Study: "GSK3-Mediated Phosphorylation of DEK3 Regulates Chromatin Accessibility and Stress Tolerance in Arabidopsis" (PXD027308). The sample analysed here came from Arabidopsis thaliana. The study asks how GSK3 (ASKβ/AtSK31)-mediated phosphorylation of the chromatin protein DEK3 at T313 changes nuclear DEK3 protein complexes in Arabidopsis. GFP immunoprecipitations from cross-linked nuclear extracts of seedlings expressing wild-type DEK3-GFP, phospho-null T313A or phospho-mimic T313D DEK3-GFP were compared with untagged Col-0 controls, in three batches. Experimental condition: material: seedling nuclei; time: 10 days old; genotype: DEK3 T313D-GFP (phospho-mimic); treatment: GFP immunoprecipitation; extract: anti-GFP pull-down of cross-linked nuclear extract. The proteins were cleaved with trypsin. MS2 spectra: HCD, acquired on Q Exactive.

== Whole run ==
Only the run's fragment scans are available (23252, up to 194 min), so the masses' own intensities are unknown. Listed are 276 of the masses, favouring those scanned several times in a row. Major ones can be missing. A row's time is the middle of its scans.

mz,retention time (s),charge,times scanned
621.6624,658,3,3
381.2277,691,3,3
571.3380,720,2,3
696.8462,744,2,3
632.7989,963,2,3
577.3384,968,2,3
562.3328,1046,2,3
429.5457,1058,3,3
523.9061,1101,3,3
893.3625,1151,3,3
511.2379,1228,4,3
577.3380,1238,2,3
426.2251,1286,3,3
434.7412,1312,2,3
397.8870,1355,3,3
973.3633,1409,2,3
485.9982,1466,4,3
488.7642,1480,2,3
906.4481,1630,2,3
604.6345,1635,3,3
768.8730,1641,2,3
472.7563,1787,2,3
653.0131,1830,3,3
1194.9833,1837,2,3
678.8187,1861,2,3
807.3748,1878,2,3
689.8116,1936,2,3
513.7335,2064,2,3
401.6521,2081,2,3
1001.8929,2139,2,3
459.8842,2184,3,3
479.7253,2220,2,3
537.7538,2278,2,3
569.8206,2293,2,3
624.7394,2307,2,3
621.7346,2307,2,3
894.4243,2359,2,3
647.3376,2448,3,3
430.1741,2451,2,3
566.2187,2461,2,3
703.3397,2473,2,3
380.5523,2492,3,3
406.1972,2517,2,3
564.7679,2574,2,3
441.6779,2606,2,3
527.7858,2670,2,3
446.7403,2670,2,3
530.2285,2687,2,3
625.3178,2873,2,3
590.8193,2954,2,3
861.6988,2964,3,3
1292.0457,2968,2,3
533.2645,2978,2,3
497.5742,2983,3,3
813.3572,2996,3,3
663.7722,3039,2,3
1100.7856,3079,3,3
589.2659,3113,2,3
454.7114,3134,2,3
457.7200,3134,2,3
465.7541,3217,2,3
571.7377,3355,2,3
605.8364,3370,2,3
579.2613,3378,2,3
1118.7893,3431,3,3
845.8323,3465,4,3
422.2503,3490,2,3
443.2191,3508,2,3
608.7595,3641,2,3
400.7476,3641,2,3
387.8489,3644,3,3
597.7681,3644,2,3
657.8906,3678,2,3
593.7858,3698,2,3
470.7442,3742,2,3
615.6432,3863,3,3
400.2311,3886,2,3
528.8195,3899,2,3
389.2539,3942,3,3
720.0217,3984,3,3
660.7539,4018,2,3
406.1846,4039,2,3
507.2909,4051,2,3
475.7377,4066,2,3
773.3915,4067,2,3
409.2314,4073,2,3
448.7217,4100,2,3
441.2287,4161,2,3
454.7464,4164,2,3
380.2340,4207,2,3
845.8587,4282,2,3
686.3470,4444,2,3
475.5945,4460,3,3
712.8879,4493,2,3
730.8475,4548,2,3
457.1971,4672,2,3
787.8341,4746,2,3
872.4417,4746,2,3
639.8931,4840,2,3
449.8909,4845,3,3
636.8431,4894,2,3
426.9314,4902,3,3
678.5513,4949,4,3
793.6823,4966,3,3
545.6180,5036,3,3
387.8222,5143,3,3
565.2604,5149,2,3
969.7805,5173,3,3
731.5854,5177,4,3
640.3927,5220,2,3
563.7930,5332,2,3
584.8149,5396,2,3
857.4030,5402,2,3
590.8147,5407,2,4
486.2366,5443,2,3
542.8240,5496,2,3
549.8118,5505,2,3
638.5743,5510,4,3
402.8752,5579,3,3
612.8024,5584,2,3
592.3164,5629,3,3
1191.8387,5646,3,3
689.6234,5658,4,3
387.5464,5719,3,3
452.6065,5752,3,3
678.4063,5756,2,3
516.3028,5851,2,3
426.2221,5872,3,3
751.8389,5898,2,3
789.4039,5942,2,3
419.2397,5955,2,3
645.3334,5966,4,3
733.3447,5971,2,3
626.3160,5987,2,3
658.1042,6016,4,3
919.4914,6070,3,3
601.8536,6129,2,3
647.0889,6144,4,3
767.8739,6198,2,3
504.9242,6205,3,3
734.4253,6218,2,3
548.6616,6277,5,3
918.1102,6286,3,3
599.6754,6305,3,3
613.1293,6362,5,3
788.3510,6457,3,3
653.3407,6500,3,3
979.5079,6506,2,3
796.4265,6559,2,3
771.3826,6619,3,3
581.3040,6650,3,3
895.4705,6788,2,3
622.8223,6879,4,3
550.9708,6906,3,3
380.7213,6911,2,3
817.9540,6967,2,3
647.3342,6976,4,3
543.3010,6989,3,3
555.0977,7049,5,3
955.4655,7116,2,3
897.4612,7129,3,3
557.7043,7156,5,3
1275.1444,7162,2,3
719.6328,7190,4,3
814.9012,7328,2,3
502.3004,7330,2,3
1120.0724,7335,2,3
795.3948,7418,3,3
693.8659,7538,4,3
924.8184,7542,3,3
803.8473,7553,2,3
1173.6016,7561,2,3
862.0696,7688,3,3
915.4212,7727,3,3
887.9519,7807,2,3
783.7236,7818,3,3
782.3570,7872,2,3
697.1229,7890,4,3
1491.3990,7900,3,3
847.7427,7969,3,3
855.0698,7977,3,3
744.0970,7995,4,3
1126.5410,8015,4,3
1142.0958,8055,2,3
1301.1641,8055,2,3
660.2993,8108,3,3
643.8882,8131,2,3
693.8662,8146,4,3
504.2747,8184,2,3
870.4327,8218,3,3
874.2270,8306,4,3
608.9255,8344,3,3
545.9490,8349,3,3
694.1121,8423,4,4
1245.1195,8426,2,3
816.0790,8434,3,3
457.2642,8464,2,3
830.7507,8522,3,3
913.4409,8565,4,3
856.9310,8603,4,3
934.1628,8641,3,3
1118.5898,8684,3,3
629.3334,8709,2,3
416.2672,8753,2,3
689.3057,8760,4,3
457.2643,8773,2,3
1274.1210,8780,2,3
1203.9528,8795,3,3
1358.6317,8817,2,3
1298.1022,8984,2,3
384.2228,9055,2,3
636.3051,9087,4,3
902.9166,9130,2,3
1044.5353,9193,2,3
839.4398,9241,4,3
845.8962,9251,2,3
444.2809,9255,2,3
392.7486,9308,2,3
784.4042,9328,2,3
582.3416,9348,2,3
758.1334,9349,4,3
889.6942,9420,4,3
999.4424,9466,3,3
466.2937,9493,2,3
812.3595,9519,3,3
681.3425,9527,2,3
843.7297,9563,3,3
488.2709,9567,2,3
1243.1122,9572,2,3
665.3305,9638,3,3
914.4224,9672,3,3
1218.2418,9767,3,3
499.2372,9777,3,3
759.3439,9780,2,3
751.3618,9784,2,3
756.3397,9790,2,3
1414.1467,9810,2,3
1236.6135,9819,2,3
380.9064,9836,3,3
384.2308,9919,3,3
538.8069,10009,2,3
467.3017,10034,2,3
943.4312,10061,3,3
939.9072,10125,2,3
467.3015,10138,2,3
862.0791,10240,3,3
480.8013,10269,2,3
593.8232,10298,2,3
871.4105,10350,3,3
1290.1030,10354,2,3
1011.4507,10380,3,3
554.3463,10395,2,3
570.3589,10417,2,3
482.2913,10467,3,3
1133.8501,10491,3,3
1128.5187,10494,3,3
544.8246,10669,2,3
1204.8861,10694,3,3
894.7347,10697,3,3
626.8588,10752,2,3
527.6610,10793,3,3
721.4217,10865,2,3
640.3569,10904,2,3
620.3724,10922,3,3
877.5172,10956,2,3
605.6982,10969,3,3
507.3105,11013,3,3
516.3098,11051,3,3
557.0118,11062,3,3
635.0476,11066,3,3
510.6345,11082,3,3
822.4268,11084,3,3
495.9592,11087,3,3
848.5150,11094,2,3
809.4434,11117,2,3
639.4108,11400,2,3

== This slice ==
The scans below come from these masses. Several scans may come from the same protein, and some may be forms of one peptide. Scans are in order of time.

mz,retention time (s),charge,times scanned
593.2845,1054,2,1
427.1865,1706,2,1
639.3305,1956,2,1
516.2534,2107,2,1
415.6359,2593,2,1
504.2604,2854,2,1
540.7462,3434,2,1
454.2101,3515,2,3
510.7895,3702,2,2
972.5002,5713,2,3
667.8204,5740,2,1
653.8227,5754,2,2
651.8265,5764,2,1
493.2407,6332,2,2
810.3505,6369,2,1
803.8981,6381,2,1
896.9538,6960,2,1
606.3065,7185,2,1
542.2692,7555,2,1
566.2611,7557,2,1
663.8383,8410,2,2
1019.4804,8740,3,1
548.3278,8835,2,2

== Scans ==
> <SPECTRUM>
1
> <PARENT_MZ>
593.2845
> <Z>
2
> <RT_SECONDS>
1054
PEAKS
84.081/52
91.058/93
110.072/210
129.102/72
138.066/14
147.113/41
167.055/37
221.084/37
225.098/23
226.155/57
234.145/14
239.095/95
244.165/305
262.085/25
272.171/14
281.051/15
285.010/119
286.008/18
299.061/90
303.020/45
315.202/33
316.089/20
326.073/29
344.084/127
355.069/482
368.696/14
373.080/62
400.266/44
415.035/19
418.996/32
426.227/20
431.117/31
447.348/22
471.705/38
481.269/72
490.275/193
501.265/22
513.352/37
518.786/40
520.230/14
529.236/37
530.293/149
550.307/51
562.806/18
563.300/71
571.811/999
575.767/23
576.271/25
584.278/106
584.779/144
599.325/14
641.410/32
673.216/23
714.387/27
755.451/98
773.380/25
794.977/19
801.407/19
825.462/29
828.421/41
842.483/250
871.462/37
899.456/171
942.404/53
Fragment ions: 147.11 is y1 +K, 244.17 is y2 +P, 400.27 is y3 +R, 513.35 is y4 +L, 641.41 is y5 +Q, 755.45 is y6 +N, 842.48 is y7 +S, 490.28 is y8^2+ +H, 518.79 is y9^2+ +G, 344.08 is b3 +C[+45.9877]GH, 431.12 is b4 +S, 673.22 is b6 +NQ, 942.40 is b8 +LR, 471.71 is b8^2+, 520.23 is b9^2+ +P, 129.10 is y1-H2O, 226.16 is y2-H2O, 825.46 is y7-NH3, 481.27 is y8-H2O^2+, 326.07 is b3-H2O, 316.09 is a3, 584.28 is p-H2O^2+, 84.08 is imm K-NH3, 110.07 is imm H, 584.78 is p-H2O^2+ M+1
Proposed sequence: C[+45.9877]GHSNQLRPK
Assignment confidence: fairly confident, 90%
Source protein: Ubiquitin-ribosomal protein eL40z fusion protein (RPL40A, B9DHA6)

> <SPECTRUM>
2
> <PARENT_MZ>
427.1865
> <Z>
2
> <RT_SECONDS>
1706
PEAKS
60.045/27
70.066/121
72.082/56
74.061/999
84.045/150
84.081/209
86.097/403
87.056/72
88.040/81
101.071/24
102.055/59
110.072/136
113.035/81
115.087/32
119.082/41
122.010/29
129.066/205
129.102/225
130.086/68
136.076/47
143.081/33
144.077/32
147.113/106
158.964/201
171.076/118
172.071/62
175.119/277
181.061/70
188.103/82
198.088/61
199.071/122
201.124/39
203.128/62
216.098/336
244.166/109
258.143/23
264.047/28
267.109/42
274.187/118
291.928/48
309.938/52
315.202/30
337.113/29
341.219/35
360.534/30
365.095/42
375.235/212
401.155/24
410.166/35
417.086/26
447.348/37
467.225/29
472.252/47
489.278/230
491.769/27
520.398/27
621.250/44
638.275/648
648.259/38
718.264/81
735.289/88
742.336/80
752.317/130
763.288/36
Fragment ions: 175.12 is y1 +R, 274.19 is y2 +V, 375.24 is y3 +T, 489.28 is y4 +N, 638.28 is y5 +C[+45.9877], 752.32 is y6 +N, 216.10 is b2 +TN, 365.10 is b3 +C[+45.9877], 472.25 is y4-NH3, 621.25 is y5-NH3, 735.29 is y6-NH3, 198.09 is b2-H2O, 199.07 is b2-NH3, 74.06 is a1, 188.10 is a2, 201.12 is int(TV), 264.05 is int(NC[+45.9877]), 72.08 is imm V, 87.06 is imm N
Proposed sequence: TNC[+45.9877]NTVR
Assignment confidence: fairly confident, 90%
Source protein: Non-specific lipid-transfer protein 5 (LTP5, Q9XFS7) (or a close relative)

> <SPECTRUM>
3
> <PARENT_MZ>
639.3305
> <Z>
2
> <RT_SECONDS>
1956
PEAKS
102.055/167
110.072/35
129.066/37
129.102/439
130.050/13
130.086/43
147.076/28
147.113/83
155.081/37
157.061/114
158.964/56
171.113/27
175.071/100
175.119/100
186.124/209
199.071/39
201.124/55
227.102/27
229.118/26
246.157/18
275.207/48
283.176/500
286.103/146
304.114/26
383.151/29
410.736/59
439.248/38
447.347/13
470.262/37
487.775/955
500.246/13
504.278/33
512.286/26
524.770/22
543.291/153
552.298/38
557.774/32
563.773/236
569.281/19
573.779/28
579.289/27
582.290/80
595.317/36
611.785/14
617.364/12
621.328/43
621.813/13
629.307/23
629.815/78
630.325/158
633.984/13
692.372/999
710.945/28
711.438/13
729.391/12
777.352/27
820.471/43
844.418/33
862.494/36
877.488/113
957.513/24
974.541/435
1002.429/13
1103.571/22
Fragment ions: 175.12 is y1 +R, 246.16 is y2 +A, 595.32 is y5 +SYV, 692.37 is y6 +P, 820.47 is y7 +K, 410.74 is y7^2+, 877.49 is y8 +G, 439.25 is y8^2+, 974.54 is y9 +P, 487.78 is y9^2+, 552.30 is y10^2+ +E, 175.07 is b2 +SS, 304.11 is b3 +E, 957.51 is y9-NH3, 543.29 is y10-H2O^2+, 157.06 is b2-H2O, 286.10 is b3-H2O, 383.15 is b4-H2O, 147.08 is a2, 630.33 is p-H2O^2+, 155.08 is int(PG), 171.11 is int(VA), 186.12 is int(GK), 227.10 is int(EP), 283.18 is int(PGK), 102.06 is imm E
Proposed sequence: SSEPGKPSYVAR
Assignment confidence: confident, 99%
Source protein: Chromatin remodeling protein SHL (SHL, Q9FEN9)

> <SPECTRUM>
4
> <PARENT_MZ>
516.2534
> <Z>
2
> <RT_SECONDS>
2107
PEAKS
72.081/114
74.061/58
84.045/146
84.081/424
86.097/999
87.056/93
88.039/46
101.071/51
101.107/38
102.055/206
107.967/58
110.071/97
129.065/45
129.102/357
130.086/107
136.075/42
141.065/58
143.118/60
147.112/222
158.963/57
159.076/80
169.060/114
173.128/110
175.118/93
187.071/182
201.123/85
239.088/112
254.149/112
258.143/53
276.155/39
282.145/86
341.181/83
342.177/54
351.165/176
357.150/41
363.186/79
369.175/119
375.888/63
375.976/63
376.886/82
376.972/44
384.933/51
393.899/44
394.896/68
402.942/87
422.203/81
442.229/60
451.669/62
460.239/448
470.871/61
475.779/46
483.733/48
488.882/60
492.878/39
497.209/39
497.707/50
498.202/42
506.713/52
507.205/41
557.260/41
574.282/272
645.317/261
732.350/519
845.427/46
Fragment ions: 147.11 is y1 +K, 276.16 is y2 +E, 363.19 is y3 +S, 460.24 is y4 +P, 574.28 is y5 +N, 645.32 is y6 +A, 732.35 is y7 +S, 845.43 is y8 +L, 187.07 is b2 +EG, 129.10 is y1-H2O, 130.09 is y1-NH3, 258.14 is y2-H2O, 442.23 is y4-H2O, 557.26 is y5-NH3, 169.06 is b2-H2O, 282.15 is b3-H2O, 369.18 is b4-H2O, 102.06 is a1, 159.08 is a2, 173.13 is int(LS-CO), 201.12 is int(LS), 84.05 is imm E-H2O, 84.08 is imm K-NH3, 86.10 is imm L/I, 87.06 is imm N, 101.11 is imm K
Proposed sequence: EGLSANPSEK
Assignment confidence: confident, 99%
Source protein: hypothetical protein (AT9943_LOCUS15017, A0A7G2EVP2)

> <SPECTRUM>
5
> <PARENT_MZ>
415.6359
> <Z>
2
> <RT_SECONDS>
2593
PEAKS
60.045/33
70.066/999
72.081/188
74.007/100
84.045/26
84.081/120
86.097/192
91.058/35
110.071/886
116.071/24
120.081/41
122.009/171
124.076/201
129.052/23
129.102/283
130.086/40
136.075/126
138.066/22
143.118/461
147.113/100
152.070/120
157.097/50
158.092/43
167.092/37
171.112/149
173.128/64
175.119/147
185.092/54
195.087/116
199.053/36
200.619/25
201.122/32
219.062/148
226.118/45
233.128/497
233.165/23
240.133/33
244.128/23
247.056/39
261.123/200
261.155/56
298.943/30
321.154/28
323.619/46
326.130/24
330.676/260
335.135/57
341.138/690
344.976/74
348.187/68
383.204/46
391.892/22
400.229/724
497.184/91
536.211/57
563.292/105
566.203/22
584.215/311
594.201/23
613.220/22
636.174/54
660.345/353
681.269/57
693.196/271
Fragment ions: 147.11 is y1 +K, 261.16 is y2 +N, 348.19 is y3 +S, 497.18 is y4 +C[+45.9877], 584.22 is y5 +S, 681.27 is y6 +P, 341.14 is y6^2+, 247.06 is b2 +C[+45.9877]P, 129.10 is y1-H2O, 130.09 is y1-NH3, 244.13 is y2-NH3, 566.20 is y5-H2O, 122.01 is a1, 219.06 is a2, 60.05 is imm S, 70.07 is imm P, 84.08 is imm K-NH3
Proposed sequence: C[+45.9877]PSC[+45.9877]SNK
Assignment confidence: fairly confident, 90%
Source protein: PHD finger protein ALFIN-LIKE 4 (AL4, O81488) (or a close relative)

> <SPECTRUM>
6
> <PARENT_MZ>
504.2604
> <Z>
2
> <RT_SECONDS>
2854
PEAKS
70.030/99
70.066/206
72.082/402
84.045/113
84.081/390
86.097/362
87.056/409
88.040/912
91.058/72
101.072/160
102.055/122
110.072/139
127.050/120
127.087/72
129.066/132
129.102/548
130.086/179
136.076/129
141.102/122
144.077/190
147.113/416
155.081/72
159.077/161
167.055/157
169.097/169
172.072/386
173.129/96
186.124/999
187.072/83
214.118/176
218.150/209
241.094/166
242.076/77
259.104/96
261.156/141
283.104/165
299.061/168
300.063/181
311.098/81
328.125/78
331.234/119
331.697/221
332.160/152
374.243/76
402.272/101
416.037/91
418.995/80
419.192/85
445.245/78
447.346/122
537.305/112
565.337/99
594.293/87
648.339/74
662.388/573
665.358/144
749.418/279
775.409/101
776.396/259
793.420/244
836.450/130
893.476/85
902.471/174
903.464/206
Fragment ions: 147.11 is y1 +K, 218.15 is y2 +A, 331.23 is y3 +I, 402.27 is y4 +A, 565.34 is y5 +Y, 662.39 is y6 +P, 331.70 is y6^2+, 749.42 is y7 +S, 836.45 is y8 +S, 893.48 is y9 +G, 172.07 is b2 +NG, 259.10 is b3 +S, 129.10 is y1-H2O, 130.09 is y1-NH3, 241.09 is b3-H2O, 242.08 is b3-NH3, 328.13 is b4-H2O, 87.06 is a1, 144.08 is a2, 332.16 is int(PYA), 419.19 is int(SPYA), 445.25 is int(PYAI), 70.07 is imm P, 84.08 is imm K-NH3, 86.10 is imm L/I, 136.08 is imm Y
Proposed sequence: NGSSPYAIAK
Assignment confidence: confident, 99%
Source protein: hypothetical protein (At2g18050, A0A178VX64)

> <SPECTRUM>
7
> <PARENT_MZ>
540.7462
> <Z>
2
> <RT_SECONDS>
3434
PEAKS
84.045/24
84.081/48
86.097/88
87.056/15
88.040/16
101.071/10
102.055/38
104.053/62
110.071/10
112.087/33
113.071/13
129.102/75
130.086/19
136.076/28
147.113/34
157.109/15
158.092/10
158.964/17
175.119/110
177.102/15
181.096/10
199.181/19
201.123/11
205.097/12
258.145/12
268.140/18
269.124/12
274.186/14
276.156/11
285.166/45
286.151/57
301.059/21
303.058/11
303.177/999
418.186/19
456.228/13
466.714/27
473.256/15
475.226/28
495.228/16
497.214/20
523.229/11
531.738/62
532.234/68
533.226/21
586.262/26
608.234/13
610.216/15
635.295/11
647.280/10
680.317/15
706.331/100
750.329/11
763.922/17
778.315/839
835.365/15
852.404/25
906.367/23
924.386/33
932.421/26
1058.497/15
Fragment ions: -
Proposed sequence: no reliable match

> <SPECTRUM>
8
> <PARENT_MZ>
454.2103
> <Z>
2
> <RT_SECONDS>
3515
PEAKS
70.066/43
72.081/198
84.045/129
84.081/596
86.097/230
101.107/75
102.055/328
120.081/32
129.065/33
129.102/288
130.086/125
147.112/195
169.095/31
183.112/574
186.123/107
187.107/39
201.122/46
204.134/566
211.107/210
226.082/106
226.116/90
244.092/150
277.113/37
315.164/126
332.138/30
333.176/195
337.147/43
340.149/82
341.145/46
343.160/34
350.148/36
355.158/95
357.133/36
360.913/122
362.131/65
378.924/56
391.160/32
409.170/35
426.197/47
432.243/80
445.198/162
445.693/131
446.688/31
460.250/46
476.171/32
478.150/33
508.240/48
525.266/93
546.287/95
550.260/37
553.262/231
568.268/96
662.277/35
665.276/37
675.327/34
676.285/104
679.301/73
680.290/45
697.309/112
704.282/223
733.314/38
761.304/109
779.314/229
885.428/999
Fragment ions: 460.25 is y4, 445.20 is p-NH3^2+, 72.08 is imm V, 84.05 is imm E-H2O, 102.06 is imm E
Proposed sequence: TETDDVAR via the M+1 peak
Assignment confidence: doubtful, 20%
Competing matches: EGGMLSEGK (doubtful, 10%)
Source protein: At1g80930/F23A5_23 (At1g80930, Q9SAG7), if the peptide is right

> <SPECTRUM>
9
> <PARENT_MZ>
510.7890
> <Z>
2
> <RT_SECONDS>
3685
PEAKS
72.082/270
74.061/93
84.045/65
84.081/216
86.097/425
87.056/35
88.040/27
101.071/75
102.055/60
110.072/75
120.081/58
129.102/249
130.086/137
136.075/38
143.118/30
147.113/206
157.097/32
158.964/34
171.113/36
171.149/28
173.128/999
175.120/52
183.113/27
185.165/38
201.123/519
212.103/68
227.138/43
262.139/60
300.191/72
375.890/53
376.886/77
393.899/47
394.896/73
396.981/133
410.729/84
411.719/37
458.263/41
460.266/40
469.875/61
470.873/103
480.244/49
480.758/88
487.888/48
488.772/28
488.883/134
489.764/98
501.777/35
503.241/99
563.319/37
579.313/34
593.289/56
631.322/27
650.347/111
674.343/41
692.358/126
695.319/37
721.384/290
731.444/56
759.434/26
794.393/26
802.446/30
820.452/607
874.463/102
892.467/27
Fragment ions: -
Proposed sequence: no reliable match

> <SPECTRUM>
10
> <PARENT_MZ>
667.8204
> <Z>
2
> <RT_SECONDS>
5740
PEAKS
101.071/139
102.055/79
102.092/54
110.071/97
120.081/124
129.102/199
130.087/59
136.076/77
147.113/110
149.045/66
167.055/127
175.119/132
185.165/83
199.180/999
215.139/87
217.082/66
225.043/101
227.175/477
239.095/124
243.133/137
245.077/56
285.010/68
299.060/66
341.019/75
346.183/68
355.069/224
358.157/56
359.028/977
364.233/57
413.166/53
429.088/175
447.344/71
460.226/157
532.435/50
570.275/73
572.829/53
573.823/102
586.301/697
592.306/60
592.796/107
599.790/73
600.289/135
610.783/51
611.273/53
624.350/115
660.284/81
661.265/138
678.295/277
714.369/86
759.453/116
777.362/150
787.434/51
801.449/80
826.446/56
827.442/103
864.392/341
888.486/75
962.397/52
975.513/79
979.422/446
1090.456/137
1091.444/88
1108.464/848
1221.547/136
Fragment ions: 175.12 is y1 +R, 346.18 is y3 +GN, 460.23 is y4 +N, 678.30 is y5 +W[Dioxidation], 777.36 is y6 +V, 864.39 is y7 +S, 979.42 is y8 +D, 1108.46 is y9 +E, 1221.55 is y10 +L, 611.27 is y10^2+, 227.18 is b2 +IL, 661.27 is y5-NH3, 962.40 is y8-NH3, 1090.46 is y9-H2O, 1091.44 is y9-NH3, 199.18 is a2, 215.14 is int(LE-CO), 217.08 is int(ED-CO), 243.13 is int(LE), 245.08 is int(ED), 358.16 is int(LED), 102.06 is imm E
Proposed sequence: ILEDSVW[Dioxidation]NGNR
Assignment confidence: fairly confident, 90%
Source protein: Protein RISC-INTERACTING CLEARING 3'-5' EXORIBONUCLEASE 1 (RICE1, Q9SF21)

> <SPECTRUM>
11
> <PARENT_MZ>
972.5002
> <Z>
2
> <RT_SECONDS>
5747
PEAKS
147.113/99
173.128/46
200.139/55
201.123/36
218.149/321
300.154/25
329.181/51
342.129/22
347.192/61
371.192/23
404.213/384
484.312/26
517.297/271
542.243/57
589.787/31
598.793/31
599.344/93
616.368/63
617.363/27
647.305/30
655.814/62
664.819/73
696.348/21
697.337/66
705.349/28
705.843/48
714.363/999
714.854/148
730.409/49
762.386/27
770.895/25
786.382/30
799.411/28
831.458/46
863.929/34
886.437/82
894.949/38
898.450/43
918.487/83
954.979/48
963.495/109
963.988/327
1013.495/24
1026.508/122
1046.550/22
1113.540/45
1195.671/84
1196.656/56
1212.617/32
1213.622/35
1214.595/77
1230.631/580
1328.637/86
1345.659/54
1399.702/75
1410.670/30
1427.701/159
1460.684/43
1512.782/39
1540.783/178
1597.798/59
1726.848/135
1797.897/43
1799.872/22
Fragment ions: -
Proposed sequence: unassigned

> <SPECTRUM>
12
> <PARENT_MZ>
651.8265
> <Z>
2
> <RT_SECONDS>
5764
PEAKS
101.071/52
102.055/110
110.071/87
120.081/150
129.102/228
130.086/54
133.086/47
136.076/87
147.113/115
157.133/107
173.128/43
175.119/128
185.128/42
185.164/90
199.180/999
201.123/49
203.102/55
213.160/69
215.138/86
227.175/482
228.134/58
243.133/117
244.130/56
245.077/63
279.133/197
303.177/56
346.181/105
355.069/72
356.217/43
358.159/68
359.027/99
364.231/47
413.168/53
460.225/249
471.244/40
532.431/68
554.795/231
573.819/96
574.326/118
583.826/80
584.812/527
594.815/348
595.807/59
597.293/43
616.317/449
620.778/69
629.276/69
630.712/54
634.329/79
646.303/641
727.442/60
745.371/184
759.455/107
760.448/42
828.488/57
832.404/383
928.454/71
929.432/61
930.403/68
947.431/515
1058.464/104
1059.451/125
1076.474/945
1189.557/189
Against scan 10, this peptide measures about 31.99 Da lighter. The peaks in common include that scan's b2, y1, y3 and y4. Moved by the same mass: scan 10's y5 to 646.30, y6 to 745.37, y7 to 832.40, y8 to 947.43, y9 to 1076.47.
Fragment ions: 175.12 is y1 +R, 346.18 is y3 +GN, 460.23 is y4 +N, 646.30 is y5 +W, 745.37 is y6 +V, 832.40 is y7 +S, 947.43 is y8 +D, 1076.47 is y9 +E, 1189.56 is y10 +L, 227.18 is b2 +IL, 356.22 is b3 +E, 471.24 is b4 +D, 629.28 is y5-NH3, 930.40 is y8-NH3, 1058.46 is y9-H2O, 1059.45 is y9-NH3, 199.18 is a2, 215.14 is int(LE-CO), 243.13 is int(LE), 245.08 is int(ED), 358.16 is int(LED), 102.06 is imm E
Proposed sequence: ILEDSVWNGNR
Assignment confidence: confident, 99%
Source protein: Protein RISC-INTERACTING CLEARING 3'-5' EXORIBONUCLEASE 1 (RICE1, Q9SF21)

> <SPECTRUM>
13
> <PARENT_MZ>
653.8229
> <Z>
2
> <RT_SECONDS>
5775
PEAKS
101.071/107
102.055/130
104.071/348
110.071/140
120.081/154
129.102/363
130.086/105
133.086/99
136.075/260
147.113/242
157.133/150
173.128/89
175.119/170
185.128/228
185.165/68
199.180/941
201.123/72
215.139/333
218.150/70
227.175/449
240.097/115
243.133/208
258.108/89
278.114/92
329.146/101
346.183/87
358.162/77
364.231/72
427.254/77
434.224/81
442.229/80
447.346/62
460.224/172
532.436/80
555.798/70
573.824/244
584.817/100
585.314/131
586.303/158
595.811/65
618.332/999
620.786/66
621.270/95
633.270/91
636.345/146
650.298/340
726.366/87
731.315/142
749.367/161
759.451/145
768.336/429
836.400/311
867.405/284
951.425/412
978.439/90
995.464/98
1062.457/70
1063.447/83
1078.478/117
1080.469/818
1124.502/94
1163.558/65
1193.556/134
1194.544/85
Compared with scan 12, the neutral mass is about 3.99 Da heavier. Shared peaks include that scan's b2, y1, y3 and y4. Moved by the same mass: that scan's y5 to 650.30, y6 to 749.37, y7 to 836.40, y8 to 951.43, y9 to 1080.47.
Fragment ions: 175.12 is y1 +R, 346.18 is y3 +GN, 460.22 is y4 +N, 650.30 is y5 +W[Trp->Kynurenin], 749.37 is y6 +V, 836.40 is y7 +S, 951.43 is y8 +D, 1080.47 is y9 +E, 1193.56 is y10 +L, 227.18 is b2 +IL, 633.27 is y5-NH3, 1062.46 is y9-H2O, 1063.45 is y9-NH3, 199.18 is a2, 358.16 is int(LED), 102.06 is imm E
Proposed sequence: ILEDSVW[Trp->Kynurenin]NGNR
Assignment confidence: fairly confident, 90%
Source protein: Protein RISC-INTERACTING CLEARING 3'-5' EXORIBONUCLEASE 1 (RICE1, Q9SF21)

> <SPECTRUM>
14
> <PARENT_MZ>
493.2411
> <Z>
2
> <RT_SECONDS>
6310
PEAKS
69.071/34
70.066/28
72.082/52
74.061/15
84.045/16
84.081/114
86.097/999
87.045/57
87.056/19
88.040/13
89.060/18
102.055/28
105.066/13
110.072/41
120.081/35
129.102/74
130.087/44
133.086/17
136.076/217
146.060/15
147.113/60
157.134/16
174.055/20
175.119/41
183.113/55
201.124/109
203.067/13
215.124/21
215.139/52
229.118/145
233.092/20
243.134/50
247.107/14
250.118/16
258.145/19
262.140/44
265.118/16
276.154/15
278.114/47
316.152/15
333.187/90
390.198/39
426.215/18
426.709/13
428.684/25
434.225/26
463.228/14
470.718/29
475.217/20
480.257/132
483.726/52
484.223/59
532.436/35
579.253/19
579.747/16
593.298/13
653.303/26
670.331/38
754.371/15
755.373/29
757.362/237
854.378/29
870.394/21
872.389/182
Fragment ions: 175.12 is y1 +R, 333.19 is y3 +GT, 480.26 is y4 +F, 670.33 is y5 +W[Trp->Kynurenin], 757.36 is y6 +S, 872.39 is y7 +D, 229.12 is b2 +ID, 316.15 is b3 +S, 463.23 is y4-NH3, 854.38 is y7-H2O, 201.12 is a2, 203.07 is int(DS), 250.12 is int(SW[Trp->Kynurenin]-CO), 278.11 is int(SW[Trp->Kynurenin]), 74.06 is imm T, 86.10 is imm L/I, 88.04 is imm D, 120.08 is imm F
Proposed sequence: IDSW[Trp->Kynurenin]FGTR
Assignment confidence: fairly confident, 90%
Source protein: Large ribosomal subunit protein uL6z/uL6y (RPL9B, P49209)

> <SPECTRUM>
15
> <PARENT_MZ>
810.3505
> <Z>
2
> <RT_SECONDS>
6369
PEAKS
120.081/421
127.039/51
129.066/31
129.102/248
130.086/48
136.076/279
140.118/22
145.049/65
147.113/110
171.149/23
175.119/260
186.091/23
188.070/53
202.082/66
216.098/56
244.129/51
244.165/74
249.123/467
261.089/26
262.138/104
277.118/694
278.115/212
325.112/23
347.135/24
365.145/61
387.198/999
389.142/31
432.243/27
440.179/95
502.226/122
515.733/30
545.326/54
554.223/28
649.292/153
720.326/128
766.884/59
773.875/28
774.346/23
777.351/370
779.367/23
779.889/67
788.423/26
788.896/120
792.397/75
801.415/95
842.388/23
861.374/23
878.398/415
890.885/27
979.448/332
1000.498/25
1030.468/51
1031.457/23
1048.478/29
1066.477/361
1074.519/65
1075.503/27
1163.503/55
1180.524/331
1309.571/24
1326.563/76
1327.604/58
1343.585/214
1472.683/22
Fragment ions: 175.12 is y1 +R, 387.20 is y3 +PD, 502.23 is y4 +D, 649.29 is y5 +F, 720.33 is y6 +A, 777.35 is y7 +G, 878.40 is y8 +T, 979.45 is y9 +T, 1066.48 is y10 +S, 1180.52 is y11 +N, 1343.59 is y12 +Y, 277.12 is b2 +FE, 440.18 is b3 +Y, 554.22 is b4 +N, 861.37 is y8-NH3, 1163.50 is y11-NH3, 1326.56 is y12-NH3, 249.12 is a2, 129.07 is int(GA), 202.08 is int(NS), 278.12 is int(YN), 347.14 is int(YNS-H2O), 365.15 is int(YNS), 120.08 is imm F, 136.08 is imm Y
Proposed sequence: FEYNSTTGAFDPDR
Assignment confidence: confident, 99%
Source protein: Chromatin remodeling protein SHL (SHL, Q9FEN9)

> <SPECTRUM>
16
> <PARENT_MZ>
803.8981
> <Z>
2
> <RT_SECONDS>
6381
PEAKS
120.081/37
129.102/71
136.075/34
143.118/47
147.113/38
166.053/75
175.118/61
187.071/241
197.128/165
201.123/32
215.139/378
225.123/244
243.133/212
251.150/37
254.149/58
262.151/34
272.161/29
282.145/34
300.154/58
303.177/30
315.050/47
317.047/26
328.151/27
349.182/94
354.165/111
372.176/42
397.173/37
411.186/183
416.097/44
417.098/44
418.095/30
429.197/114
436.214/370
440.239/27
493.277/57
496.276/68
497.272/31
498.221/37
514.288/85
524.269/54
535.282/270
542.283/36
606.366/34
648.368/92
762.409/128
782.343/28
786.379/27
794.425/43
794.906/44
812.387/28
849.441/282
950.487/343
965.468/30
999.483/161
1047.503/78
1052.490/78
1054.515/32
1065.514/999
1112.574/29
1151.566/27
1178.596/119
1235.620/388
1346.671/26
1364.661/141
Fragment ions: 175.12 is y1 +R, 262.15 is y2 +S, 349.18 is y3 +S, 436.21 is y4 +S, 535.28 is y5 +V, 648.37 is y6 +I, 762.41 is y7 +N, 849.44 is y8 +S, 950.49 is y9 +T, 1065.51 is y10 +D, 1178.60 is y11 +I, 1235.62 is y12 +G, 1364.66 is y13 +E, 243.13 is b2 +EL, 372.18 is b3 +E, 429.20 is b4 +G, 542.28 is b5 +I, 1047.50 is y10-H2O, 225.12 is b2-H2O, 354.17 is b3-H2O, 411.19 is b4-H2O, 524.27 is b5-H2O, 215.14 is a2, 514.29 is a5, 187.07 is int(EG), 282.15 is int(LEG-H2O), 300.15 is int(LEG)
Proposed sequence: ELEGIDTSNIVSSSR
Assignment confidence: confident, 99%
Source protein: hypothetical protein (AT9943_LOCUS15017, A0A7G2EVP2)

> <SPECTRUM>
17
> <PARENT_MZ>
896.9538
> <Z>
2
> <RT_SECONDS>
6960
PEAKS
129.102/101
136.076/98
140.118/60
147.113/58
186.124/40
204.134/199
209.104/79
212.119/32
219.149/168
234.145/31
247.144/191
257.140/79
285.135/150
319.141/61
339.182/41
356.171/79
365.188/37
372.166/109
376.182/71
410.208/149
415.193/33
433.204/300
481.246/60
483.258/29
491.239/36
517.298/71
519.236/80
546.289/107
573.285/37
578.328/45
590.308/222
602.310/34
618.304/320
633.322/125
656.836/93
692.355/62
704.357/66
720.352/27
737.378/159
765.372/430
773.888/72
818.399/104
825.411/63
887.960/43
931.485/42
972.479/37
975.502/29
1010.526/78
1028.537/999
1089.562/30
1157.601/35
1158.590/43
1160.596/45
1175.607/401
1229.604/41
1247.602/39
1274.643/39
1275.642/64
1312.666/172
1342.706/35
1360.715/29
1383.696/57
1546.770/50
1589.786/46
Fragment ions: 147.11 is y1 +K, 204.13 is y2 +G, 376.18 is y4 +GD, 433.20 is y5 +G, 546.29 is y6 +I, 633.32 is y7 +S, 704.36 is y8 +A, 818.40 is y9 +N, 931.49 is y10 +I, 1028.54 is y11 +P, 1175.61 is y12 +F, 1312.67 is y13 +H, 656.84 is y13^2+, 1383.70 is y14 +A, 692.36 is y14^2+, 1546.77 is y15 +Y, 773.89 is y15^2+, 247.14 is b2 +FV, 410.21 is b3 +Y, 481.25 is b4 +A, 618.30 is b5 +H, 765.37 is b6 +F, 975.50 is b8 +PI, 1089.56 is b9 +N, 1160.60 is b10 +A, 1360.72 is b12 +SI, 1589.79 is b15 +GGD, 129.10 is y1-H2O, 186.12 is y2-H2O, 415.19 is y5-H2O, 1010.53 is y11-H2O, 1157.60 is y12-H2O, 1158.59 is y12-NH3, 1229.60 is b11-H2O, 1342.71 is b12-H2O, 219.15 is a2, 590.31 is a5, 737.38 is a6, 209.10 is int(AH), 257.14 is int(HF-CO), 285.14 is int(HF), 356.17 is int(AHF), 372.17 is int(YAH), 483.26 is int(PINAS), 519.24 is int(YAHF), 136.08 is imm Y
Proposed sequence: FVYAHFPINASIGGDGK
Assignment confidence: confident, 99%
Source protein: Large ribosomal subunit protein uL6z/uL6y (RPL9B, P49209)

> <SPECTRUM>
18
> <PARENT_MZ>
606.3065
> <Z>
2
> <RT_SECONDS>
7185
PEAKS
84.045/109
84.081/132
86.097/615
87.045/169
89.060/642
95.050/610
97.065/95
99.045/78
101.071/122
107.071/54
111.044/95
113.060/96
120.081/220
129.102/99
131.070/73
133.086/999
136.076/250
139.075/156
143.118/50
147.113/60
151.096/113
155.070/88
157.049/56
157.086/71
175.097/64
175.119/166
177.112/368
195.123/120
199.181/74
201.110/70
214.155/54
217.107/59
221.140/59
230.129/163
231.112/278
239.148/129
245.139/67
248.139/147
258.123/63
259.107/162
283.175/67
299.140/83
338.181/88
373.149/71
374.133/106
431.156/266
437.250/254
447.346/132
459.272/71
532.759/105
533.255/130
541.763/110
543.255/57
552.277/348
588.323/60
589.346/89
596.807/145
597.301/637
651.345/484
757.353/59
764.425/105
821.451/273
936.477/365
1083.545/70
Fragment ions: 175.12 is y1 +R, 338.18 is y2 +Y, 437.25 is y3 +V, 552.28 is y4 +D, 651.35 is y5 +V, 764.43 is y6 +L, 821.45 is y7 +G, 936.48 is y8 +D, 1083.55 is y9 +F, 258.12 is b2-H2O, 259.11 is b2-NH3, 373.15 is b3-H2O, 374.13 is b3-NH3, 431.16 is b4-NH3, 543.26 is b5-H2O, 757.35 is b7-H2O, 101.07 is a1, 248.14 is a2, 597.30 is p-H2O^2+, 84.05 is imm Q-NH3, 86.10 is imm L/I, 120.08 is imm F, 136.08 is imm Y
Proposed sequence: QFDGLVDVYR
Assignment confidence: confident, 99%
Source protein: ADP,ATP carrier protein 1, mitochondrial (AAC1, P31167)

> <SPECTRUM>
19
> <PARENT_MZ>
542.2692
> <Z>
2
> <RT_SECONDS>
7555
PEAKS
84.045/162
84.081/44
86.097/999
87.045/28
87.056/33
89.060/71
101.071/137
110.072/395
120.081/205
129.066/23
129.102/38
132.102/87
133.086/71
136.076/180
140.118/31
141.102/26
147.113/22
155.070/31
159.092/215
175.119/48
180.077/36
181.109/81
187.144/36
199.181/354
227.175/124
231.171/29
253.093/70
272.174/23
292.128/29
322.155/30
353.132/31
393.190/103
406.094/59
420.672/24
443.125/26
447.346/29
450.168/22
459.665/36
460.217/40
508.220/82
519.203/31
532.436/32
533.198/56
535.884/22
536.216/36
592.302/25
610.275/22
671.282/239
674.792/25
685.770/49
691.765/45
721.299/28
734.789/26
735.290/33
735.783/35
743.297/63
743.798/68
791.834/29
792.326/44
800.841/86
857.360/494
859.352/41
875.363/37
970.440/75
Fragment ions: 175.12 is y1 +R, 393.19 is y3 +MS, 508.22 is y4 +D, 671.28 is y5 +Y, 857.36 is y6 +W, 970.44 is y7 +L, 227.18 is b2 +IL, 420.67 is y6-NH3^2+, 199.18 is a2, 86.10 is imm L/I, 136.08 is imm Y, 159.09 is imm W
Proposed sequence: ILWYDMSR
Assignment confidence: confident, 99%
Source protein: Protein RISC-INTERACTING CLEARING 3'-5' EXORIBONUCLEASE 1 (RICE1, Q9SF21)

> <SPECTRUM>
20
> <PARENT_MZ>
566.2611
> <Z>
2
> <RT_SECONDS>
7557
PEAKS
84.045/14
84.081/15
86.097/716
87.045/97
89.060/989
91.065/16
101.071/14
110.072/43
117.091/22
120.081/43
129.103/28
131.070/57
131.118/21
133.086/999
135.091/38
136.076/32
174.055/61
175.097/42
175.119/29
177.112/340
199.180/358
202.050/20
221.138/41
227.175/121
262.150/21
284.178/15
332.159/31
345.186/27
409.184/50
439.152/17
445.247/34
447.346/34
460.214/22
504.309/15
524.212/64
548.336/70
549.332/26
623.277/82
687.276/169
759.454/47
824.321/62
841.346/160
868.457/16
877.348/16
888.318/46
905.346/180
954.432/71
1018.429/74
Against scan 19, the neutral mass is about 47.98 Da heavier. Shared peaks include that scan's b2 and y1. Moved by the same mass: that scan's y6 to 905.35, y7 to 1018.43.
Fragment ions: 175.12 is y1 +R, 262.15 is y2 +S, 409.18 is y3 +M[Oxidation], 524.21 is y4 +D, 687.28 is y5 +Y, 905.35 is y6 +W[Dioxidation], 1018.43 is y7 +L, 227.18 is b2 +IL, 445.25 is b3 +W[Dioxidation], 345.19 is y3-CH4SO, 460.21 is y4-CH4SO, 623.28 is y5-CH4SO, 841.35 is y6-CH4SO, 888.32 is y6-NH3, 954.43 is y7-CH4SO, 199.18 is a2, 86.10 is imm L/I, 136.08 is imm Y
Proposed sequence: ILW[Dioxidation]YDM[Oxidation]SR
Assignment confidence: fairly confident, 90%
Source protein: Protein RISC-INTERACTING CLEARING 3'-5' EXORIBONUCLEASE 1 (RICE1, Q9SF21)

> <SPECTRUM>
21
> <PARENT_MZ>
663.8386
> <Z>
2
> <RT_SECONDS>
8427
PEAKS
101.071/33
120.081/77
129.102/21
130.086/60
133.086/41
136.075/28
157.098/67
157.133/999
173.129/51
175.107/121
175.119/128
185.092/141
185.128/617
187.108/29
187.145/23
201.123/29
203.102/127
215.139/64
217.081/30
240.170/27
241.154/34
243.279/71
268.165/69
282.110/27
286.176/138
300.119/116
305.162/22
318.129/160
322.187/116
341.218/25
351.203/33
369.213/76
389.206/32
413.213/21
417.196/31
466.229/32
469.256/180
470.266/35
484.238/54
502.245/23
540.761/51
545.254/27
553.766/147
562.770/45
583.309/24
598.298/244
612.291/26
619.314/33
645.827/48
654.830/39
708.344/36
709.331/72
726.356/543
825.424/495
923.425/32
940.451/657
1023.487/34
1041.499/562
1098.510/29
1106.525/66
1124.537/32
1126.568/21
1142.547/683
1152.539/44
Fragment ions: 175.12 is y1 +R, 322.19 is y2 +F, 469.26 is y3 +F, 598.30 is y4 +E, 726.36 is y5 +Q, 825.42 is y6 +V, 413.21 is y6^2+, 940.45 is y7 +D, 1041.50 is y8 +T, 1142.55 is y9 +T, 185.13 is b2 +AL, 286.18 is b3 +T, 502.25 is b5 +TD, 305.16 is y2-NH3, 708.34 is y5-H2O, 709.33 is y5-NH3, 923.43 is y7-NH3, 1023.49 is y8-H2O, 1124.54 is y9-H2O, 562.77 is y9-H2O^2+, 619.31 is y10-H2O^2+, 268.17 is b3-H2O, 369.21 is b4-H2O, 484.24 is b5-H2O, 583.31 is b6-H2O, 157.13 is a2, 654.83 is p-H2O^2+, 175.11 is int(TT-CO), 185.09 is int(TT-H2O), 187.15 is int(LT-CO), 203.10 is int(TT), 215.14 is int(LT), 217.08 is int(TD), 300.12 is int(TTD-H2O), 318.13 is int(TTD), 417.20 is int(TTDV), 101.07 is imm Q, 120.08 is imm F
Proposed sequence: ALTTDVQEFFR
Assignment confidence: confident, 99%
Source protein: PHD finger protein ALFIN-LIKE 4 (AL4, O81488)

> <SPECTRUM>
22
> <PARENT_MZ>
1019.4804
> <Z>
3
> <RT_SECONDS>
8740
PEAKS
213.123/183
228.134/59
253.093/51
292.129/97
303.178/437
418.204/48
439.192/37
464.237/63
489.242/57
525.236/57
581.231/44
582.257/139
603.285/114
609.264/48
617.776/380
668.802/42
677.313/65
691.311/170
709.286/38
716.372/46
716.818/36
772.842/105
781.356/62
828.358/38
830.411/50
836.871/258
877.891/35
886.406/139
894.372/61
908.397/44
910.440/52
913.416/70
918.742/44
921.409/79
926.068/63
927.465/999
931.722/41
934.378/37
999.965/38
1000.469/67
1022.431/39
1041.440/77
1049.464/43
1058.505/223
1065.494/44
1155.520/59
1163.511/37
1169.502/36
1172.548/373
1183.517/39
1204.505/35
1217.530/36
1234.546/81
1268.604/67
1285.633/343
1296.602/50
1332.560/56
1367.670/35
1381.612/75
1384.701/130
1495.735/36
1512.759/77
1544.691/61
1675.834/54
Fragment ions: 303.18 is y2 +QR, 781.36 is y6, 1285.63 is y10, 1384.70 is y11 +V, 1512.76 is y12 +Q, 1544.69 is b14, 772.84 is b14^2+, 836.87 is b15^2+ +Q, 886.41 is b16^2+ +V, 1268.60 is y10-NH3, 1367.67 is y11-NH3, 1495.74 is y12-NH3, 828.36 is b15-NH3^2+, 877.89 is b16-NH3^2+
Proposed sequence: AAGQFMRS[Phospho]SVSKDVQVGYQRPSMYQR
Assignment confidence: doubtful, 15%
Competing matches: AAGQFMRSS[Phospho]VSKDVQVGYQRPSMYQR (doubtful, 10%); AAGQFMRSSVS[Phospho]KDVQVGYQRPSMYQR (doubtful, 10%)
Source protein: ADP,ATP carrier protein 1, mitochondrial (AAC1, P31167), if the peptide is right

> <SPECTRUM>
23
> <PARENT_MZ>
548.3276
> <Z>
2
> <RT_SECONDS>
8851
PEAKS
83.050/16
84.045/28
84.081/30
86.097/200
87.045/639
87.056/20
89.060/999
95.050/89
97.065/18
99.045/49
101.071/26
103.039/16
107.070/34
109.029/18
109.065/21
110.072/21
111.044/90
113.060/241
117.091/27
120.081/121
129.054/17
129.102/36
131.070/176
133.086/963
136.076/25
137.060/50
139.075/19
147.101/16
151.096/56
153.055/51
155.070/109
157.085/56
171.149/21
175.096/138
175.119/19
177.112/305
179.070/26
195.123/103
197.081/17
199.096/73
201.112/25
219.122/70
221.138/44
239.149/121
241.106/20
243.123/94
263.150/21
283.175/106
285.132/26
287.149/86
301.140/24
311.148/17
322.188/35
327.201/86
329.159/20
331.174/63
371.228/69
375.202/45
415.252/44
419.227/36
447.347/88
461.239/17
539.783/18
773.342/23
Fragment ions: -
Proposed sequence: no reliable match

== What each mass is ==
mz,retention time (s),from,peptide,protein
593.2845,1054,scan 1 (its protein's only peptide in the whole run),C[+45.9877]GHSNQLRPK,RPL40A (rests on one peptide)
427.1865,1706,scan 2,TNC[+45.9877]NTVR,LTP5 (or a close relative)
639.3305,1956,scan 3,SSEPGKPSYVAR,SHL
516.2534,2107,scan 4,EGLSANPSEK,hypothetical protein (A0A7G2EVP2)
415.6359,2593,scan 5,C[+45.9877]PSC[+45.9877]SNK,AL4 (or a close relative)
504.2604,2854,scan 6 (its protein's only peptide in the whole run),NGSSPYAIAK,hypothetical protein (A0A178VX64) (rests on one peptide)
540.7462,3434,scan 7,unlabelled,-
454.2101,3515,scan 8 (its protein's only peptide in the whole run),TETDDVAR via the M+1 peak (only a guess),"At1g80930/F23A5_23 (Q9SAG7), if the peptide is right (rests on one peptide)"
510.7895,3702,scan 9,unlabelled,-
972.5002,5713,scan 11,unlabelled,-
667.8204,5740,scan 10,ILEDSVW[Dioxidation]NGNR,RICE1
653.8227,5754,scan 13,ILEDSVW[Trp->Kynurenin]NGNR,RICE1
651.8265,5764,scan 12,ILEDSVWNGNR,RICE1
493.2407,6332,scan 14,IDSW[Trp->Kynurenin]FGTR,RPL9B
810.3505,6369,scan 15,FEYNSTTGAFDPDR,SHL
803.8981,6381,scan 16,ELEGIDTSNIVSSSR,hypothetical protein (A0A7G2EVP2)
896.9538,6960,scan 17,FVYAHFPINASIGGDGK,RPL9B
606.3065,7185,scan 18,QFDGLVDVYR,AAC1
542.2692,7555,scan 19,ILWYDMSR,RICE1
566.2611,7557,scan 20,ILW[Dioxidation]YDM[Oxidation]SR,RICE1
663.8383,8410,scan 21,ALTTDVQEFFR,AL4
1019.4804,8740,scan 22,AAGQFMRS[Phospho]SVSKDVQVGYQRPSMYQR (only a guess),"AAC1, if the peptide is right"
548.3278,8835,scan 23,unlabelled,-

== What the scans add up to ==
- Scans 3 and 15: 2 peptides of Chromatin remodeling protein SHL (SHL, Q9FEN9). These scans cover residues 33-44 and 124-137 of its 228 residues.
- Scans 4 and 16: 2 peptides of hypothetical protein (AT9943_LOCUS15017, A0A7G2EVP2). These scans cover residues 392-401 and 415-429 of its 504 residues.
- Scans 5 and 21: 2 peptides of PHD finger protein ALFIN-LIKE 4 (AL4, O81488). These scans cover residues 29-39 and 245-251 of its 255 residues. 1 of the peptides could also come from a close relative.
- Scans 10, 12, 13, 19 and 20: 2 peptides of Protein RISC-INTERACTING CLEARING 3'-5' EXORIBONUCLEASE 1 (RICE1, Q9SF21). These scans cover residues 37-47 and 157-164 of its 200 residues.
- Scans 14 and 17: 2 peptides of Large ribosomal subunit protein uL6z/uL6y (RPL9B, P49209). These scans cover residues 60-67 and 97-113 of its 194 residues.